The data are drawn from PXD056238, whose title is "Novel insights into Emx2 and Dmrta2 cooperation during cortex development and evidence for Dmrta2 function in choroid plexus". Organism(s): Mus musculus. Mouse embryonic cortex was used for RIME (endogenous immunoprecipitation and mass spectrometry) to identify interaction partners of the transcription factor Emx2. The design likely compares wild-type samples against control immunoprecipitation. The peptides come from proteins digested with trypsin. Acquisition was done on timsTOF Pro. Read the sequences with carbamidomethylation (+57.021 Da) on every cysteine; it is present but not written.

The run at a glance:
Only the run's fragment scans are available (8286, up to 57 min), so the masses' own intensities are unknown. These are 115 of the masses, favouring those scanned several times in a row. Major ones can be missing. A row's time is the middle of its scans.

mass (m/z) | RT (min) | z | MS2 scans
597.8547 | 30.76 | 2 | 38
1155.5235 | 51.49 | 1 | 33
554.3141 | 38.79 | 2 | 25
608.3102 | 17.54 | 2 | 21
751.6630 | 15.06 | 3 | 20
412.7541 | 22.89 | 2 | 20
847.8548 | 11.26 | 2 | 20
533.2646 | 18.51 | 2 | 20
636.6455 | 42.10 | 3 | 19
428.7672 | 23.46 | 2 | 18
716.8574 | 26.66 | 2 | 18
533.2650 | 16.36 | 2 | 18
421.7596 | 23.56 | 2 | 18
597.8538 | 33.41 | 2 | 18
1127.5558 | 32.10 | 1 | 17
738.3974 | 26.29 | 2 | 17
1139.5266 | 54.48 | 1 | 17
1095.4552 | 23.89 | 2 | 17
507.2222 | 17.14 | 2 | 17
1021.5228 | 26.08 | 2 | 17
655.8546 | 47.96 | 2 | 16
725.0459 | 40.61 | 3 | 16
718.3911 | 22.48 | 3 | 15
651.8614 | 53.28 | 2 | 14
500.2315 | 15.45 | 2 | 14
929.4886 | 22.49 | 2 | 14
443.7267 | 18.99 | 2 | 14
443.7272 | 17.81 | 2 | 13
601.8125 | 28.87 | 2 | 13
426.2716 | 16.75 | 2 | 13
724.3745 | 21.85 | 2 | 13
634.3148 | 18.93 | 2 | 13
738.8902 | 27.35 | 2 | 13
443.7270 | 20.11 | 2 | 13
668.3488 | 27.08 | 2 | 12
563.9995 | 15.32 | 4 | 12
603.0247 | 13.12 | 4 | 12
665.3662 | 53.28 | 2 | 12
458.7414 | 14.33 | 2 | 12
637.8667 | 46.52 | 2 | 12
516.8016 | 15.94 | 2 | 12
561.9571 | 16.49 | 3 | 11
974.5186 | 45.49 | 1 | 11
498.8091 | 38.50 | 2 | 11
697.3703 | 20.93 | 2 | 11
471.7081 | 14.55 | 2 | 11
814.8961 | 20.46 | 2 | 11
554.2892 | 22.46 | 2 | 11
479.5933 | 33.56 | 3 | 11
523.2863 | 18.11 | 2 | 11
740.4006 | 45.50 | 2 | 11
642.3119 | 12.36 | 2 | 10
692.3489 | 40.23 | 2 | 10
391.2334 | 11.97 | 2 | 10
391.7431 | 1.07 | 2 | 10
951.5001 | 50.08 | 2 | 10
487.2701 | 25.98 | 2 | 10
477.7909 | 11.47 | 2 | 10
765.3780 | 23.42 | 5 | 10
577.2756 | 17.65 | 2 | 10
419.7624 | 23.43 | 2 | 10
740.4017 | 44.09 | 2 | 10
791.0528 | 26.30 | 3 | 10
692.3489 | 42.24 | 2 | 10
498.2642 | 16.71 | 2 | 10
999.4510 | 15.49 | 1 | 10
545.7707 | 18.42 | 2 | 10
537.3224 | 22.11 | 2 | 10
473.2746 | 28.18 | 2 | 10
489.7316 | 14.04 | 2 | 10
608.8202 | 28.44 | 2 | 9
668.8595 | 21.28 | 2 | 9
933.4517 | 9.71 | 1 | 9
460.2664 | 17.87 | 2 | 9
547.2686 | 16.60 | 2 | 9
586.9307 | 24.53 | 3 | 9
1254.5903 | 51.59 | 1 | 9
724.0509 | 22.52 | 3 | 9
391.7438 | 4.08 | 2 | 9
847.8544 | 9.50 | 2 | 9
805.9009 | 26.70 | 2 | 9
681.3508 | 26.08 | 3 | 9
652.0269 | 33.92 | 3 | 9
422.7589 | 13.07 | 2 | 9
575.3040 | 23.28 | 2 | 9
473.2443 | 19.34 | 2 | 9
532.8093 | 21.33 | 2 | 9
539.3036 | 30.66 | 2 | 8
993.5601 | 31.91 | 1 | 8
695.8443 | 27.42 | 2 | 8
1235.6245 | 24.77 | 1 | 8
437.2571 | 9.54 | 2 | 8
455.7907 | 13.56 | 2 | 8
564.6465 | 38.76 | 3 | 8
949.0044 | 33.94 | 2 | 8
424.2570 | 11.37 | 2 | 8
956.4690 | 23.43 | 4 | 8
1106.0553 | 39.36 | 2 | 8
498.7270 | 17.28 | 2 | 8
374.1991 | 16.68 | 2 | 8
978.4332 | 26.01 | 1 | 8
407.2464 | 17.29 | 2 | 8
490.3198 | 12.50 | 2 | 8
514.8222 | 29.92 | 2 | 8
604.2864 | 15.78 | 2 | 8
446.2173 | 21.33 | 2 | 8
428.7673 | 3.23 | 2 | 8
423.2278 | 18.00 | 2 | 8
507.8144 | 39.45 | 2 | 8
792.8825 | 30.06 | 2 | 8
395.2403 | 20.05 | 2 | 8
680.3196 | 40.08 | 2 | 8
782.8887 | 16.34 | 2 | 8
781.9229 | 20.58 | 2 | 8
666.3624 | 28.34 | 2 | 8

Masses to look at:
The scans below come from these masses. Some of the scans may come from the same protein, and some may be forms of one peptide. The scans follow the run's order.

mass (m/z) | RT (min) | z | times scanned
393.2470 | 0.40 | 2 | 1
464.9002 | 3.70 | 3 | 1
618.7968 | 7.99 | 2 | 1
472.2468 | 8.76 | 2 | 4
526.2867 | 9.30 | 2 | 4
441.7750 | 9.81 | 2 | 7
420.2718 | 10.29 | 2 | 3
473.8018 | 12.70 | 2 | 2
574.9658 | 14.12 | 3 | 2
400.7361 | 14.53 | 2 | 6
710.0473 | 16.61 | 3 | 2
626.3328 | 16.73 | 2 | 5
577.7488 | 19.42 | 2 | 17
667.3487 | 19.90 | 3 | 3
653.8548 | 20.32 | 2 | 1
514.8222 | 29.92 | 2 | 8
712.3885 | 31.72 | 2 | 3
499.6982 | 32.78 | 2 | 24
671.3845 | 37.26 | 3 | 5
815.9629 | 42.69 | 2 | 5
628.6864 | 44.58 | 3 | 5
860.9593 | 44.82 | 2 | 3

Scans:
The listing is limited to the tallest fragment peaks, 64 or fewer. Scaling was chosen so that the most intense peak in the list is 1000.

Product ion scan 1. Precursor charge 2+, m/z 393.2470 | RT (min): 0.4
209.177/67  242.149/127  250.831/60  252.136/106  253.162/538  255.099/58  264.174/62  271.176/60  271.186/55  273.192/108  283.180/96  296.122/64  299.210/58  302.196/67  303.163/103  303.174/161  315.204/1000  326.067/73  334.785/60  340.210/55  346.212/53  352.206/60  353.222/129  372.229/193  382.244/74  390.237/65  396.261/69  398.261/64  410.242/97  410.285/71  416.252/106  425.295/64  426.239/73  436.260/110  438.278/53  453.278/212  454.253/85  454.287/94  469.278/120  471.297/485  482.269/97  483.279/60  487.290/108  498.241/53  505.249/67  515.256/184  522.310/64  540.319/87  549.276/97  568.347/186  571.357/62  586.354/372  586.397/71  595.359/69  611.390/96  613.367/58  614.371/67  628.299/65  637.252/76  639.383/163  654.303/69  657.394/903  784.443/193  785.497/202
Rank 1: KAVATPAK
Estimated confidence: high
Close rivals: none in contention
From: Nucleolin (Ncl, P09405)
Fragment annotation: int. AVA (242.149), b3 (299.210), y3 (315.204), b4-NH3 (353.222), y4 (416.252), b5-H2O (453.278), y5-H2O (469.278), b5 (471.297), y5 (487.290), b6 (568.347), y6 (586.354), a7 (611.390), b7 (639.383), y7 (657.394)

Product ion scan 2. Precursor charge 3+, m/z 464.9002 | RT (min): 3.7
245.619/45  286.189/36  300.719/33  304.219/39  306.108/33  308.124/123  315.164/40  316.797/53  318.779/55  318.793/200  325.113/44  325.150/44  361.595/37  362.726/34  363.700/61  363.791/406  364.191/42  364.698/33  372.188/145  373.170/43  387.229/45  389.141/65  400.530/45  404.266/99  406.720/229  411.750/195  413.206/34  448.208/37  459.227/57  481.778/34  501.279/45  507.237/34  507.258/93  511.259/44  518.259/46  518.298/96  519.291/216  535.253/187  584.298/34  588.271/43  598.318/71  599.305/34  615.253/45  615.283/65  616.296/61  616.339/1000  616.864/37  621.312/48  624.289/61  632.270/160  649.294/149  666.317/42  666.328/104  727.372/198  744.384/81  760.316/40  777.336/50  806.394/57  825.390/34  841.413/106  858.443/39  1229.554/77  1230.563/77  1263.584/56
Rank 1: KADGYNQPDTKR
Estimated confidence: high
Close rivals: none in contention
From: Heterogeneous nuclear ribonucleoprotein Q (Syncrip, Q7TMK9)
Fragment annotation: y2-NH3 (286.189), b3 (315.164), b6++ (325.150), y6-H2O++ (363.700), y6-NH3++ (364.191), b4 (372.188), y3-NH3 (387.229), y3 (404.266), p-NH3+++ (459.227), y4-H2O (501.279), a5 (507.258), y8++ (511.259), y4 (519.291), b5 (535.253), y10-H2O++ (588.271), y5-NH3 (599.305), y5 (616.339), y11-NH3++ (624.289), b6-NH3 (632.270), b6 (649.294), y6-NH3 (727.372), b7-NH3 (760.316), y7-NH3 (841.413), y7 (858.443)

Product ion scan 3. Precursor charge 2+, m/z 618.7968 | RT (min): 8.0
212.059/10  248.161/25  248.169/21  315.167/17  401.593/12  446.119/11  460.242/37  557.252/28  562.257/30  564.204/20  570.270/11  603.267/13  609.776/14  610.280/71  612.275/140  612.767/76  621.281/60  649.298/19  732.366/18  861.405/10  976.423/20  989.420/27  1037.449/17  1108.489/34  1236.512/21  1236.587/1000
Compared with scan 2, the neutral mass is about 156.10 Da lighter. Shared peaks include that scan's b3 and b6. Shifted by that mass: scan 2's y3 to 248.161 (y2 here), y5 to 460.242 (y4 here).
Rank 1: KADGYNQPDTK
Estimated confidence: fairly high
Close rivals: none in contention
From: Heterogeneous nuclear ribonucleoprotein Q (Syncrip, Q7TMK9)
Fragment annotation: y2 (248.161), b3 (315.167), y4 (460.242), p-NH3++ (610.280), b6 (649.298), b9 (989.420), y9 (1037.449), y10 (1108.489), p (1236.587)

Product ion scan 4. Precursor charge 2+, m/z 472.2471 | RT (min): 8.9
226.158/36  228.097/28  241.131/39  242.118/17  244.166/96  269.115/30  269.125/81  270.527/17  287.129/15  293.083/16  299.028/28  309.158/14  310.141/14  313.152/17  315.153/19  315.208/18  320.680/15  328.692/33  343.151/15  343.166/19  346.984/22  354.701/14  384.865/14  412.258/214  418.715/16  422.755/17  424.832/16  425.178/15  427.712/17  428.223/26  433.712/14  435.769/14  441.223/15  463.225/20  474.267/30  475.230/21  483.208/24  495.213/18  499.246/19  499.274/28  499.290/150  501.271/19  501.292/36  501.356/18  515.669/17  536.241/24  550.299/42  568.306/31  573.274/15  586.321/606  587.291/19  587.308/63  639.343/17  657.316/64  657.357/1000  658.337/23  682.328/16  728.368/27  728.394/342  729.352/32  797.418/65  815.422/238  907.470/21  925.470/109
Rank 1: GASAASSPAPK
Estimated confidence: high
Close rivals: none in contention
From: H1.10 linker histone (H1f10, A0A991ENW0)
Fragment annotation: y2 (244.166), b4-H2O (269.125), b4 (287.129), y3 (315.208), y4 (412.258), y5 (499.290), y6-H2O (568.306), y6 (586.321), y7-H2O (639.343), y7 (657.357), b9-H2O (682.328), y8 (728.394), y9-H2O (797.418), y9 (815.422)

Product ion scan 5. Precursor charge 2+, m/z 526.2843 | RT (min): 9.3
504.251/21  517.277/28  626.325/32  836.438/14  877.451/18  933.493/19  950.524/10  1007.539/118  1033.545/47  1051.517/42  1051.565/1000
Rank 1: TPARPQPER
Estimated confidence: fairly high
Close rivals: none in contention
From: H1.10 linker histone (H1f10, A0A991ENW0)
Fragment annotation: p-H2O++ (517.277), y5 (626.325), y7-NH3 (836.438), b8 (877.451), y8-NH3 (933.493), y8 (950.524), p (1051.565)

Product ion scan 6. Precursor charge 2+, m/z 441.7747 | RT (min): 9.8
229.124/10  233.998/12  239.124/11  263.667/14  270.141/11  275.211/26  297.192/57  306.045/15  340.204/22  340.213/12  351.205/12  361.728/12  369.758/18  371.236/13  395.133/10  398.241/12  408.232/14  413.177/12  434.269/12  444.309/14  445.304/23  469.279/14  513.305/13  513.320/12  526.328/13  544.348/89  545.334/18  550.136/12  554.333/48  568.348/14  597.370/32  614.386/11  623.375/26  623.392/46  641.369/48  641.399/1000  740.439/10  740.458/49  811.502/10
Rank 1: AAVPTPAKK
Estimated confidence: high
Close rivals: none in contention
From: Nucleolin (Ncl, P09405)
Fragment annotation: y5-H2O++ (263.667), y2 (275.211), int. PAK (297.192), y7-H2O++ (361.728), int. TPAK (398.241), y5-H2O (526.328), y5 (544.348), y6-H2O (623.392), y6 (641.399), y7 (740.458), y8 (811.502)

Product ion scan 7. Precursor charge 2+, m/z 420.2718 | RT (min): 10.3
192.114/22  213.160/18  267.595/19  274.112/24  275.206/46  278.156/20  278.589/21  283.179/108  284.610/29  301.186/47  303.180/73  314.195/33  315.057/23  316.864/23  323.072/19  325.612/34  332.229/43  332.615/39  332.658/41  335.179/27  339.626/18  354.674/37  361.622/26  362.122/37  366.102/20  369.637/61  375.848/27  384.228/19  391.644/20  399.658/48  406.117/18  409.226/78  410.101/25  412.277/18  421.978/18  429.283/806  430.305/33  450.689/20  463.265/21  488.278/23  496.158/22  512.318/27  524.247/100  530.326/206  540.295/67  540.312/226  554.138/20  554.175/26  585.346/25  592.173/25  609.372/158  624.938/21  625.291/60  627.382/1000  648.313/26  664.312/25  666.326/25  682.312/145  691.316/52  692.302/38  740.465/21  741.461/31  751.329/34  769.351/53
Rank 1: VIPTPGKK
Estimated confidence: high
Close rivals: none in contention
From: Nucleolin (Ncl, P09405)
Fragment annotation: b2 (213.160), y2 (275.206), y6++ (314.195), y3 (332.229), y4 (429.283), y5-H2O (512.318), y5 (530.326), y6-H2O (609.372), y6 (627.382), y7 (740.465)

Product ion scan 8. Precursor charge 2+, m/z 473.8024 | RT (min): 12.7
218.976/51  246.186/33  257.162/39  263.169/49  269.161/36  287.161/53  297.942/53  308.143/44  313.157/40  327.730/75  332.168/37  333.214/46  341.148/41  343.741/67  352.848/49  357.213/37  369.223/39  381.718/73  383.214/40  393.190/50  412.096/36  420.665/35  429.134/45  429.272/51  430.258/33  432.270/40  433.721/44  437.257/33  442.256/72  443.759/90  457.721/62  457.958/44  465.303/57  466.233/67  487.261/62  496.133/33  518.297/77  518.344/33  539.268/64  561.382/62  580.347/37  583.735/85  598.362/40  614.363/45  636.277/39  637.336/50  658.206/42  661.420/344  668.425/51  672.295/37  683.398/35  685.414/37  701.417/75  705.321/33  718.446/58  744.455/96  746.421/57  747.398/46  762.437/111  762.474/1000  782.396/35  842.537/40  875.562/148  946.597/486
Rank 1: AITTKVSVK
Estimated confidence: high
Close rivals: none in contention
From: Histone H1.1 (H1-1, P43275)
Fragment annotation: y2 (246.186), y3 (333.214), y8-H2O++ (429.272), y6 (661.420), b7-H2O (683.398), b7 (701.417), y7-H2O (744.455), y7 (762.474), y8 (875.562), p (946.597)

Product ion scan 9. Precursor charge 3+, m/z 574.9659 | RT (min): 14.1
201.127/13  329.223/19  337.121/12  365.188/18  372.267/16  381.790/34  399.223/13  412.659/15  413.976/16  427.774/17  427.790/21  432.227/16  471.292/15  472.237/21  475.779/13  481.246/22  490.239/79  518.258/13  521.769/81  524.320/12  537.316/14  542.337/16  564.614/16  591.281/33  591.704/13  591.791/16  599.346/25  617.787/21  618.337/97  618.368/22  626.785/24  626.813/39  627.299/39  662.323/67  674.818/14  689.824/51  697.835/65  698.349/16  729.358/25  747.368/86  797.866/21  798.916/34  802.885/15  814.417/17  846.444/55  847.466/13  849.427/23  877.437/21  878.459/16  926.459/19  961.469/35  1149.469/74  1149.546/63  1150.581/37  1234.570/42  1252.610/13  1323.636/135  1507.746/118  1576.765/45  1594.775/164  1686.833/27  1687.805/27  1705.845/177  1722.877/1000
Rank 1: KSLAAAGYDVEKNNSR
Estimated confidence: high
Close rivals: none in contention
From: Histone H1.1 (H1-1, P43275)
Fragment annotation: b3 (329.223), y6-H2O++ (365.188), b5 (471.292), y8-H2O++ (472.237), y8++ (481.246), y4 (490.239), b6-H2O (524.320), b6 (542.337), y10++ (591.281), b7 (599.346), y11-H2O++ (617.787), y5 (618.337), y12++ (662.323), y13++ (697.835), y6-H2O (729.358), y6 (747.368), y7 (846.444), b9 (877.437), y8 (961.469), y11-H2O (1234.570), y11 (1252.610), y12 (1323.636), y14 (1507.746), y15-H2O (1576.765), y15 (1594.775), p (1722.877)

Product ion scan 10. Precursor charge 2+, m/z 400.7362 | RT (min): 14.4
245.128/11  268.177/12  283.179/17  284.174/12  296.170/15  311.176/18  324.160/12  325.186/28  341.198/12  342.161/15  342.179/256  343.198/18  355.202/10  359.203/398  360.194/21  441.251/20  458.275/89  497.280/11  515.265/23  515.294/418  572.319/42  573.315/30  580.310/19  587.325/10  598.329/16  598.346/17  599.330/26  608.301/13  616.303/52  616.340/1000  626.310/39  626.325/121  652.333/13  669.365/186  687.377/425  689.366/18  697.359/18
Rank 1: LQTVSPR
Estimated confidence: very low
Close rivals: LTQVSPR - very low
Fragment annotation for the leading candidate: b3-H2O (325.186), y3-H2O (341.198), y3-NH3 (342.179), b3 (343.198), y3 (359.203), y4-NH3 (441.251), y4 (458.275), y6-H2O (669.365), y6 (687.377)

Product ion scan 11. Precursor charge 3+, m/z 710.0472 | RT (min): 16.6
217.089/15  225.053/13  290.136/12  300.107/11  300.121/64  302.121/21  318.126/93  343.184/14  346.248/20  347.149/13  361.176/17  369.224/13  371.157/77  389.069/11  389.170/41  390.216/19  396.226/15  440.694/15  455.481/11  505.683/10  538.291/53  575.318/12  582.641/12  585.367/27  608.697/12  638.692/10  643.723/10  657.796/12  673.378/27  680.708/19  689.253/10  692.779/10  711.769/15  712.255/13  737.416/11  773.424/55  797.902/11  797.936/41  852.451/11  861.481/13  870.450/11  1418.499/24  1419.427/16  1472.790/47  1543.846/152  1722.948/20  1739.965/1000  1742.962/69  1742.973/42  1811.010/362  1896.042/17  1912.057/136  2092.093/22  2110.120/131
Rank 1: SETAPVAQAASTATEKPAAAKK
Estimated confidence: fairly high
Close rivals: none in contention
From: Histone H1.1 (H1-1, P43275)
Fragment annotation: a3 (290.136), b3-H2O (300.121), b3 (318.126), y3 (346.248), b4-H2O (371.157), b4 (389.170), int. PVAQ (396.226), y6 (585.367), y18-H2O++ (861.481), y15 (1472.790), y16 (1543.846), y18-NH3 (1722.948), y18 (1739.965), y19 (1811.010), y20 (1912.057)

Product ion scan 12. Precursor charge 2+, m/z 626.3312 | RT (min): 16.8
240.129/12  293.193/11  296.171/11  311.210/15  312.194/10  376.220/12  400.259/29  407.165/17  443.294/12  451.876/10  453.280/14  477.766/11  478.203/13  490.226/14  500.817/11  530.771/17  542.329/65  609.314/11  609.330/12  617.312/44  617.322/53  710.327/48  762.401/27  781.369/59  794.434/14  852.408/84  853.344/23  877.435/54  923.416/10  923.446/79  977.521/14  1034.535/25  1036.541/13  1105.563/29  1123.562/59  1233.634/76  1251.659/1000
Compared with scan 9, the neutral mass is about 471.23 Da lighter. The peaks in common include scan 9's b6 and b9. Shifted by that mass: scan 9's y11 to 781.369 (y7 here), y12 to 852.408 (y8 here), y14 to 1036.541 (y10 here), y15 to 1123.562 (y11 here).
Rank 1: KSLAAAGYDVEK
Estimated confidence: high
Close rivals: none in contention
From: Histone H1.1 (H1-1, P43275)
Fragment annotation: b3-H2O (311.210), b3-NH3 (312.194), b4 (400.259), b5-H2O (453.280), b6 (542.329), p-H2O++ (617.322), y6 (710.327), b8 (762.401), y7 (781.369), y8 (852.408), b9 (877.435), y9 (923.446), y10 (1036.541), b11 (1105.563), y11 (1123.562), p (1251.659)

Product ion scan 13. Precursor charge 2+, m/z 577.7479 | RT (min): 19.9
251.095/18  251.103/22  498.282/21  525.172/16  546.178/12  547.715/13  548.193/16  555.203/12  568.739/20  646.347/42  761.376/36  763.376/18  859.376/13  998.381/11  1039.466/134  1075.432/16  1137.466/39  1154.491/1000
Rank 1: DYDDMSPRR
Estimated confidence: fairly high
Close rivals: none in contention
From: Heterogeneous nuclear ribonucleoprotein K (Hnrnpk, P61979)
Fragment annotation: a2 (251.103), y4-NH3 (498.282), p-H2O++ (568.739), y5 (646.347), y6 (761.376), y7-NH3 (859.376), y8 (1039.466), p (1154.491)

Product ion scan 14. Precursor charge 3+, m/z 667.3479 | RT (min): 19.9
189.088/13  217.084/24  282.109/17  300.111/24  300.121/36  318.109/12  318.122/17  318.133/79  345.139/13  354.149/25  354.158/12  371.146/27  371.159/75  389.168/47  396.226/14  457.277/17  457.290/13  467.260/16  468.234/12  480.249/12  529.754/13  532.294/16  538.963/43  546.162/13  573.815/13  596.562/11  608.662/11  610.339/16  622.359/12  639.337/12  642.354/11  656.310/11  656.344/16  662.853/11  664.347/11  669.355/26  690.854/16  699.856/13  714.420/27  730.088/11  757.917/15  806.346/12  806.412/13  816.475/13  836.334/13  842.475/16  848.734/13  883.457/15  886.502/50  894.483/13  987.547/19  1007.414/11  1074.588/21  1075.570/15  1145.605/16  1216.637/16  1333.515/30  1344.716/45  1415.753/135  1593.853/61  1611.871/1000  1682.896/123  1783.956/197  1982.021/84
Compared with scan 11, this peptide measures about 128.10 Da lighter. Shared peaks include scan 11's b3 and b4. Moved by the same mass: that scan's y6 to 457.277 (y5 here), y15 to 1344.716 (y14 here), y16 to 1415.753 (y15 here), y18 to 1611.871 (y17 here), y19 to 1682.896 (y18 here).
Rank 1: SETAPVAQAASTATEKPAAAK
Estimated confidence: high
Close rivals: none in contention
From: Histone H1.1 (H1-1, P43275)
Fragment annotation: a2 (189.088), b2 (217.084), b3-H2O (300.121), b3 (318.133), b4-H2O (371.159), b4 (389.168), int. PVAQ (396.226), y5 (457.277), int. PVAQA (467.260), y14-NH3++ (664.347), y15-NH3++ (699.856), y7 (714.420), y16++ (757.917), y9 (886.502), y10 (987.547), y11 (1074.588), y12 (1145.605), y13 (1216.637), y14 (1344.716), y15 (1415.753), y17-H2O (1593.853), y17 (1611.871), y18 (1682.896), y19 (1783.956)

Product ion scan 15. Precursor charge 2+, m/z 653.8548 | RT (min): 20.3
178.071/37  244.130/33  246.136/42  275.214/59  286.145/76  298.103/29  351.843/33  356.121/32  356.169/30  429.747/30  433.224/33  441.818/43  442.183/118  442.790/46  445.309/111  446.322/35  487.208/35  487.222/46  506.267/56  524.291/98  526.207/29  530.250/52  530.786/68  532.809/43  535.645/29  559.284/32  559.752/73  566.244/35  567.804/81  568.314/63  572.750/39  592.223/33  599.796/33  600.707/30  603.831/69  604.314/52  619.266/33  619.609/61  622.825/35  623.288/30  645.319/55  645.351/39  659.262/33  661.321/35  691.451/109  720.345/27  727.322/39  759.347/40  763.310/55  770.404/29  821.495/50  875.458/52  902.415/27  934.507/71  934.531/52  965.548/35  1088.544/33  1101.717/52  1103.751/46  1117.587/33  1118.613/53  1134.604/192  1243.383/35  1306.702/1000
Rank 1: TAAENEFVGLKK
Estimated confidence: high
Close rivals: none in contention
From: Keratin, type II cytoskeletal 2 oral (Krt76, Q3UV17) (or a close relative), a common contaminant
Fragment annotation: b3 (244.130), y4 (445.309), b5 (487.208), y10-NH3++ (559.284), y10++ (567.804), p-NH3++ (645.351), y6 (691.451), b7 (763.310), y8 (934.531), y10-NH3 (1117.587), y10 (1134.604)

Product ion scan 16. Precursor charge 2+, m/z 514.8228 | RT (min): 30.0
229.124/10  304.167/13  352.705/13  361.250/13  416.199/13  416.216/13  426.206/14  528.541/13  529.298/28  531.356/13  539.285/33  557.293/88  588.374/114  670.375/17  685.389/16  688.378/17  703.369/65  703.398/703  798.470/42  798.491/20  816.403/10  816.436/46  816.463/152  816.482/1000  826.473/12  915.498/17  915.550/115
Rank 1: LVLDKEAIK
Estimated confidence: high
Close rivals: none in contention
From: Dynein axonemal heavy chain 7 (Dnah7a, E9Q0T8)
Fragment annotation: y5 (588.374), y6-H2O (685.389), y6 (703.398), y7-H2O (798.470), y7 (816.482), y8 (915.550)

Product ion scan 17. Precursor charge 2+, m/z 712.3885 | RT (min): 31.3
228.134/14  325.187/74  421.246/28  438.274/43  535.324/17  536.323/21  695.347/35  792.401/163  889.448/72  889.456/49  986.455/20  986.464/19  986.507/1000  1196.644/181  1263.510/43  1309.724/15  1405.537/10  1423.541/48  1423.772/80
Rank 1: NLPLPPPPPPRGGD
Estimated confidence: high
Close rivals: none in contention
From: Heterogeneous nuclear ribonucleoprotein K (Hnrnpk, P61979)
Fragment annotation: b2 (228.134), b3 (325.187), b4-NH3 (421.246), b4 (438.274), b5 (535.324), y7 (695.347), y8 (792.401), y9 (889.456), y10 (986.507), y12 (1196.644), y13 (1309.724), p (1423.772)

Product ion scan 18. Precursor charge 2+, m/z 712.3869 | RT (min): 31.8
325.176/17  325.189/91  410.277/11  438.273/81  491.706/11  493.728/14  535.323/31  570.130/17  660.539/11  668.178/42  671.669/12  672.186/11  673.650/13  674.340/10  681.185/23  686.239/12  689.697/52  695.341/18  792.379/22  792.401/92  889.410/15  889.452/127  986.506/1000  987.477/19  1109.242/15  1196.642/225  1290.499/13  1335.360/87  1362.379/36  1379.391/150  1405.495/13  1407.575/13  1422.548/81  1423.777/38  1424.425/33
The same precursor as scan 17 and at about the same time. The peaks in common include that scan's b3, b4, b5, y7, y8, y9, y10 and y12.
Rank 1: NLPLPPPPPPRGGD
Estimated confidence: fairly high
Close rivals: none in contention
From: Heterogeneous nuclear ribonucleoprotein K (Hnrnpk, P61979)
Fragment annotation: b3 (325.189), a4 (410.277), b4 (438.273), b5 (535.323), y7 (695.341), y8 (792.401), y9 (889.452), y10 (986.506), y12 (1196.642), p (1423.777)

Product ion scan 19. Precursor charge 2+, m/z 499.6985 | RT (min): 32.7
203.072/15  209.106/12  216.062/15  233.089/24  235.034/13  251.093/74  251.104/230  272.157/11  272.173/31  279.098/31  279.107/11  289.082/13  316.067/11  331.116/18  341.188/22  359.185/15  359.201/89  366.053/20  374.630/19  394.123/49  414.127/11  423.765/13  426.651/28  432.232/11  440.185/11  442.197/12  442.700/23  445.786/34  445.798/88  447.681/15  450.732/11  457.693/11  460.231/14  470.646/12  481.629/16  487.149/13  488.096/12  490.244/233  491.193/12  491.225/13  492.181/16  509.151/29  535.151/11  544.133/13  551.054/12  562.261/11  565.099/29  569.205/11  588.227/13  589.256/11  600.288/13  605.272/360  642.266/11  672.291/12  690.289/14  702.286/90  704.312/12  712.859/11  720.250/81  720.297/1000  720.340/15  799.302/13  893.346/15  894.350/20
Rank 1: DYDDMSPR
Estimated confidence: high
Close rivals: none in contention
From: Heterogeneous nuclear ribonucleoprotein K (Hnrnpk, P61979)
Fragment annotation: a2 (251.104), y2 (272.173), b2 (279.098), y3 (359.201), b3 (394.123), y4 (490.244), b4 (509.151), y5 (605.272), y6-H2O (702.286), y6 (720.297)

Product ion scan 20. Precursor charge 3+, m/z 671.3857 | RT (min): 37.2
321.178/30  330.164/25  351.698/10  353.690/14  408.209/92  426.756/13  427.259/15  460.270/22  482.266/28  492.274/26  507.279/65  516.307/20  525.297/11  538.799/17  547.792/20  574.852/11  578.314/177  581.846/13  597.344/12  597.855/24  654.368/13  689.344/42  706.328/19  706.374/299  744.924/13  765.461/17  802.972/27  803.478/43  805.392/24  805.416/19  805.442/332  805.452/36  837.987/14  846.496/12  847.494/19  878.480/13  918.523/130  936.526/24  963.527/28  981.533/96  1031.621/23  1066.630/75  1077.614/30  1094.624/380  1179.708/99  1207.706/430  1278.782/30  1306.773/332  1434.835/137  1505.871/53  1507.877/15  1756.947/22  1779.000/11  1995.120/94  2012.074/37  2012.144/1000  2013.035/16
Rank 1: KKPAGPSVSELIVQAVSSSK
Estimated confidence: high
Close rivals: none in contention
From: Histone H1.1 (H1-1, P43275)
Fragment annotation: y3 (321.178), int. SEL (330.164), y7++ (353.690), y4 (408.209), b9++ (426.756), b10-H2O++ (482.266), y5 (507.279), y10++ (516.307), y6 (578.314), y7-NH3 (689.344), y7 (706.374), b15-NH3++ (744.924), b8 (765.461), b16++ (802.972), b16++ iso1 (803.478), y8 (805.442), b17++ (846.496), y18++ (878.480), y9 (918.523), b10-H2O (963.527), b10 (981.533), y10 (1031.621), a11 (1066.630), b11 (1094.624), a12 (1179.708), b12 (1207.706), a13 (1278.782), b13 (1306.773), b14 (1434.835), b15 (1505.871), b18 (1779.000), p (2012.144)

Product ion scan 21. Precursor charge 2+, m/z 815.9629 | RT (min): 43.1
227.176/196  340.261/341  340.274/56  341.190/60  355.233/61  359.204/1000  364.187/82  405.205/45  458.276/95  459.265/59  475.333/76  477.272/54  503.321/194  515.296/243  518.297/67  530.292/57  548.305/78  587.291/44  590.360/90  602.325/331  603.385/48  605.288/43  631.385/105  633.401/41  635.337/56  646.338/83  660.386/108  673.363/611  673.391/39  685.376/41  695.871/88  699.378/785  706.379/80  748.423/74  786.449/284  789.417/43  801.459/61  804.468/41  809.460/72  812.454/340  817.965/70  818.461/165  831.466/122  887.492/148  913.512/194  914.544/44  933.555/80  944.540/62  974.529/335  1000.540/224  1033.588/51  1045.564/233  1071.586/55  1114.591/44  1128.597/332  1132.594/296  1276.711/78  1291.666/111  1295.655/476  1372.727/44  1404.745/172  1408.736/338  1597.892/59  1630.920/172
Rank 1: LLIYGASNRGSGVPAR
Estimated confidence: fairly high
Close rivals: none in contention
From: Ig kappa chain V-III region PC 2413 (P01657)
Fragment annotation: b2 (227.176), b3 (340.261), a4 (475.333), b4 (503.321), b6 (631.385), y13++ (646.338), y9 (913.512), y10 (1000.540), b10 (1045.564), y11 (1071.586), b11-H2O (1114.591), y12 (1128.597), b11 (1132.594), y13 (1291.666), y14 (1404.745), p (1630.920)

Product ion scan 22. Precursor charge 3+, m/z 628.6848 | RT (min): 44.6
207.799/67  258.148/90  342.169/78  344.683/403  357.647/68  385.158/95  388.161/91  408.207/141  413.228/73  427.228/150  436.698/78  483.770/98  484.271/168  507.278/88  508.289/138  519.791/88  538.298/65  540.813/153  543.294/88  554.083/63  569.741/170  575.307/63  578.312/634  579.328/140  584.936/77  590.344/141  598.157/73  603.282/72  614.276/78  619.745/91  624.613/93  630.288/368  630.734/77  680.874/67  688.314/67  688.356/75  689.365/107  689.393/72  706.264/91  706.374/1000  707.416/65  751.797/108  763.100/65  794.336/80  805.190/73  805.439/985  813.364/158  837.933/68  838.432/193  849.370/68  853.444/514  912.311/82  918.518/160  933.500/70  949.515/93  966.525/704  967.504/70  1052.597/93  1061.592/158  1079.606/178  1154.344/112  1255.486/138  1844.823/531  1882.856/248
Relative to scan 20, this peptide measures about 128.10 Da lighter. The peaks in common include scan 20's y4, y5, y6, y7, y8 and y9. Moved by the same mass: scan 20's b10 to 853.444 (b9 here), b11 to 966.525 (b10 here), b12 to 1079.606 (b11 here).
Rank 1: KPAGPSVSELIVQAVSSSK
Estimated confidence: fairly high
Close rivals: none in contention
From: Histone H1.1 (H1-1, P43275)
Fragment annotation: y7-H2O++ (344.683), y4 (408.207), b9++ (427.228), b10++ (483.770), y5 (507.278), b6 (538.298), y6 (578.312), b14-NH3++ (680.874), y7-H2O (688.356), b14++ (689.393), y7 (706.374), y8 (805.439), b9 (853.444), y9 (918.518), b10-NH3 (949.515), b10 (966.525), b11-H2O (1061.592), b11 (1079.606)

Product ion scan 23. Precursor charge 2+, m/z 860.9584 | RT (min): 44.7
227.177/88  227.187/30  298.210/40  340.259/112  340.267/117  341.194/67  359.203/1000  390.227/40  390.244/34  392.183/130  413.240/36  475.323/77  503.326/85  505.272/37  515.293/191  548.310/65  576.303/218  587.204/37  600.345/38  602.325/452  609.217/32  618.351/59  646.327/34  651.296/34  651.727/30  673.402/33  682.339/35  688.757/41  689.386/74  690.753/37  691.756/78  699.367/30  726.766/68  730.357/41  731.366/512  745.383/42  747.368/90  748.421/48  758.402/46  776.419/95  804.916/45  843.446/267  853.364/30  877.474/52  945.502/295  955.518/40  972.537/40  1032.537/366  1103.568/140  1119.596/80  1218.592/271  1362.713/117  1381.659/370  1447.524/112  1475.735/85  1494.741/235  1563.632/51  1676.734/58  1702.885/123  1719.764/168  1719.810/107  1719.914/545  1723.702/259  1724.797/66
Rank 1: LLIYSTSNLNSGVPSR
Estimated confidence: fairly high
Close rivals: none in contention
From: Immunoglobulin kappa variable 9-123 (Igkv9-123, A0A140T8N8)
Fragment annotation: b2 (227.177), b3 (340.259), y3-H2O (341.194), y3 (359.203), a4 (475.323), b4 (503.326), y5 (515.293), y6 (602.325), b6-H2O (673.402), y13-H2O++ (682.339), b10 (1119.596), y12 (1218.592), b13 (1362.713), y13 (1381.659), y14 (1494.741)

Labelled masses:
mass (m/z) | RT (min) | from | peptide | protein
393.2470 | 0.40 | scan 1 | KAVATPAK | Ncl
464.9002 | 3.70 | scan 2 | KADGYNQPDTKR | Syncrip
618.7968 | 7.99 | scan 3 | KADGYNQPDTK | Syncrip
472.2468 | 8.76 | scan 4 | GASAASSPAPK | H1f10
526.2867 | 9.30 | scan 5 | TPARPQPER | H1f10
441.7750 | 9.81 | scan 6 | AAVPTPAKK | Ncl
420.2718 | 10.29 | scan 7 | VIPTPGKK | Ncl
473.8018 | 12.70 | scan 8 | AITTKVSVK | H1-1
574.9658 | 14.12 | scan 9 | KSLAAAGYDVEKNNSR | H1-1
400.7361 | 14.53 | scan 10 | LQTVSPR (only a guess) | -
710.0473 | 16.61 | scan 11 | SETAPVAQAASTATEKPAAAKK | H1-1
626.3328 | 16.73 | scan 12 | KSLAAAGYDVEK | H1-1
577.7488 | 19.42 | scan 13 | DYDDMSPRR | Hnrnpk
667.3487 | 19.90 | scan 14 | SETAPVAQAASTATEKPAAAK | H1-1
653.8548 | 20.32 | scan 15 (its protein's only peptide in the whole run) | TAAENEFVGLKK | Krt76 (or a close relative), a contaminant (rests on one peptide)
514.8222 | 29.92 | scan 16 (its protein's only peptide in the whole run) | LVLDKEAIK | Dnah7a (rests on one peptide)
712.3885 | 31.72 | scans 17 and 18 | NLPLPPPPPPRGGD | Hnrnpk
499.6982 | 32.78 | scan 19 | DYDDMSPR | Hnrnpk
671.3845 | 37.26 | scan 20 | KKPAGPSVSELIVQAVSSSK | H1-1
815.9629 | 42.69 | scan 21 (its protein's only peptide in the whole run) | LLIYGASNRGSGVPAR | Ig kappa chain V-III region PC 2413 (P01657) (rests on one peptide)
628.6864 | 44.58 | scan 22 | KPAGPSVSELIVQAVSSSK | H1-1
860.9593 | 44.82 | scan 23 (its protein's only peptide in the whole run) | LLIYSTSNLNSGVPSR | Igkv9-123 (rests on one peptide)

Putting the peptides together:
- Scans 1, 6 and 7: 3 peptides of Nucleolin (Ncl, P09405). These scans cover residues 72-80, 88-95 and 103-110 of its 707 residues.
- Scans 2 and 3: 2 peptides of Heterogeneous nuclear ribonucleoprotein Q (Syncrip, Q7TMK9). These scans cover residues 566-577 of its 623 residues.
- Scans 4 and 5: 2 peptides of H1.10 linker histone (H1f10, A0A991ENW0). These scans cover residues 179-189 and 198-206 of its 239 residues.
- Scans 8, 9, 11, 12, 14, 20 and 22: 7 peptides of Histone H1.1 (H1-1, P43275). These scans cover residues 2-23, 35-54, 66-81 and 117-125 of its 213 residues.
- Scans 13, 17, 18 and 19: 3 peptides of Heterogeneous nuclear ribonucleoprotein K (Hnrnpk, P61979). These scans cover residues 279-287 and 306-319 of its 463 residues.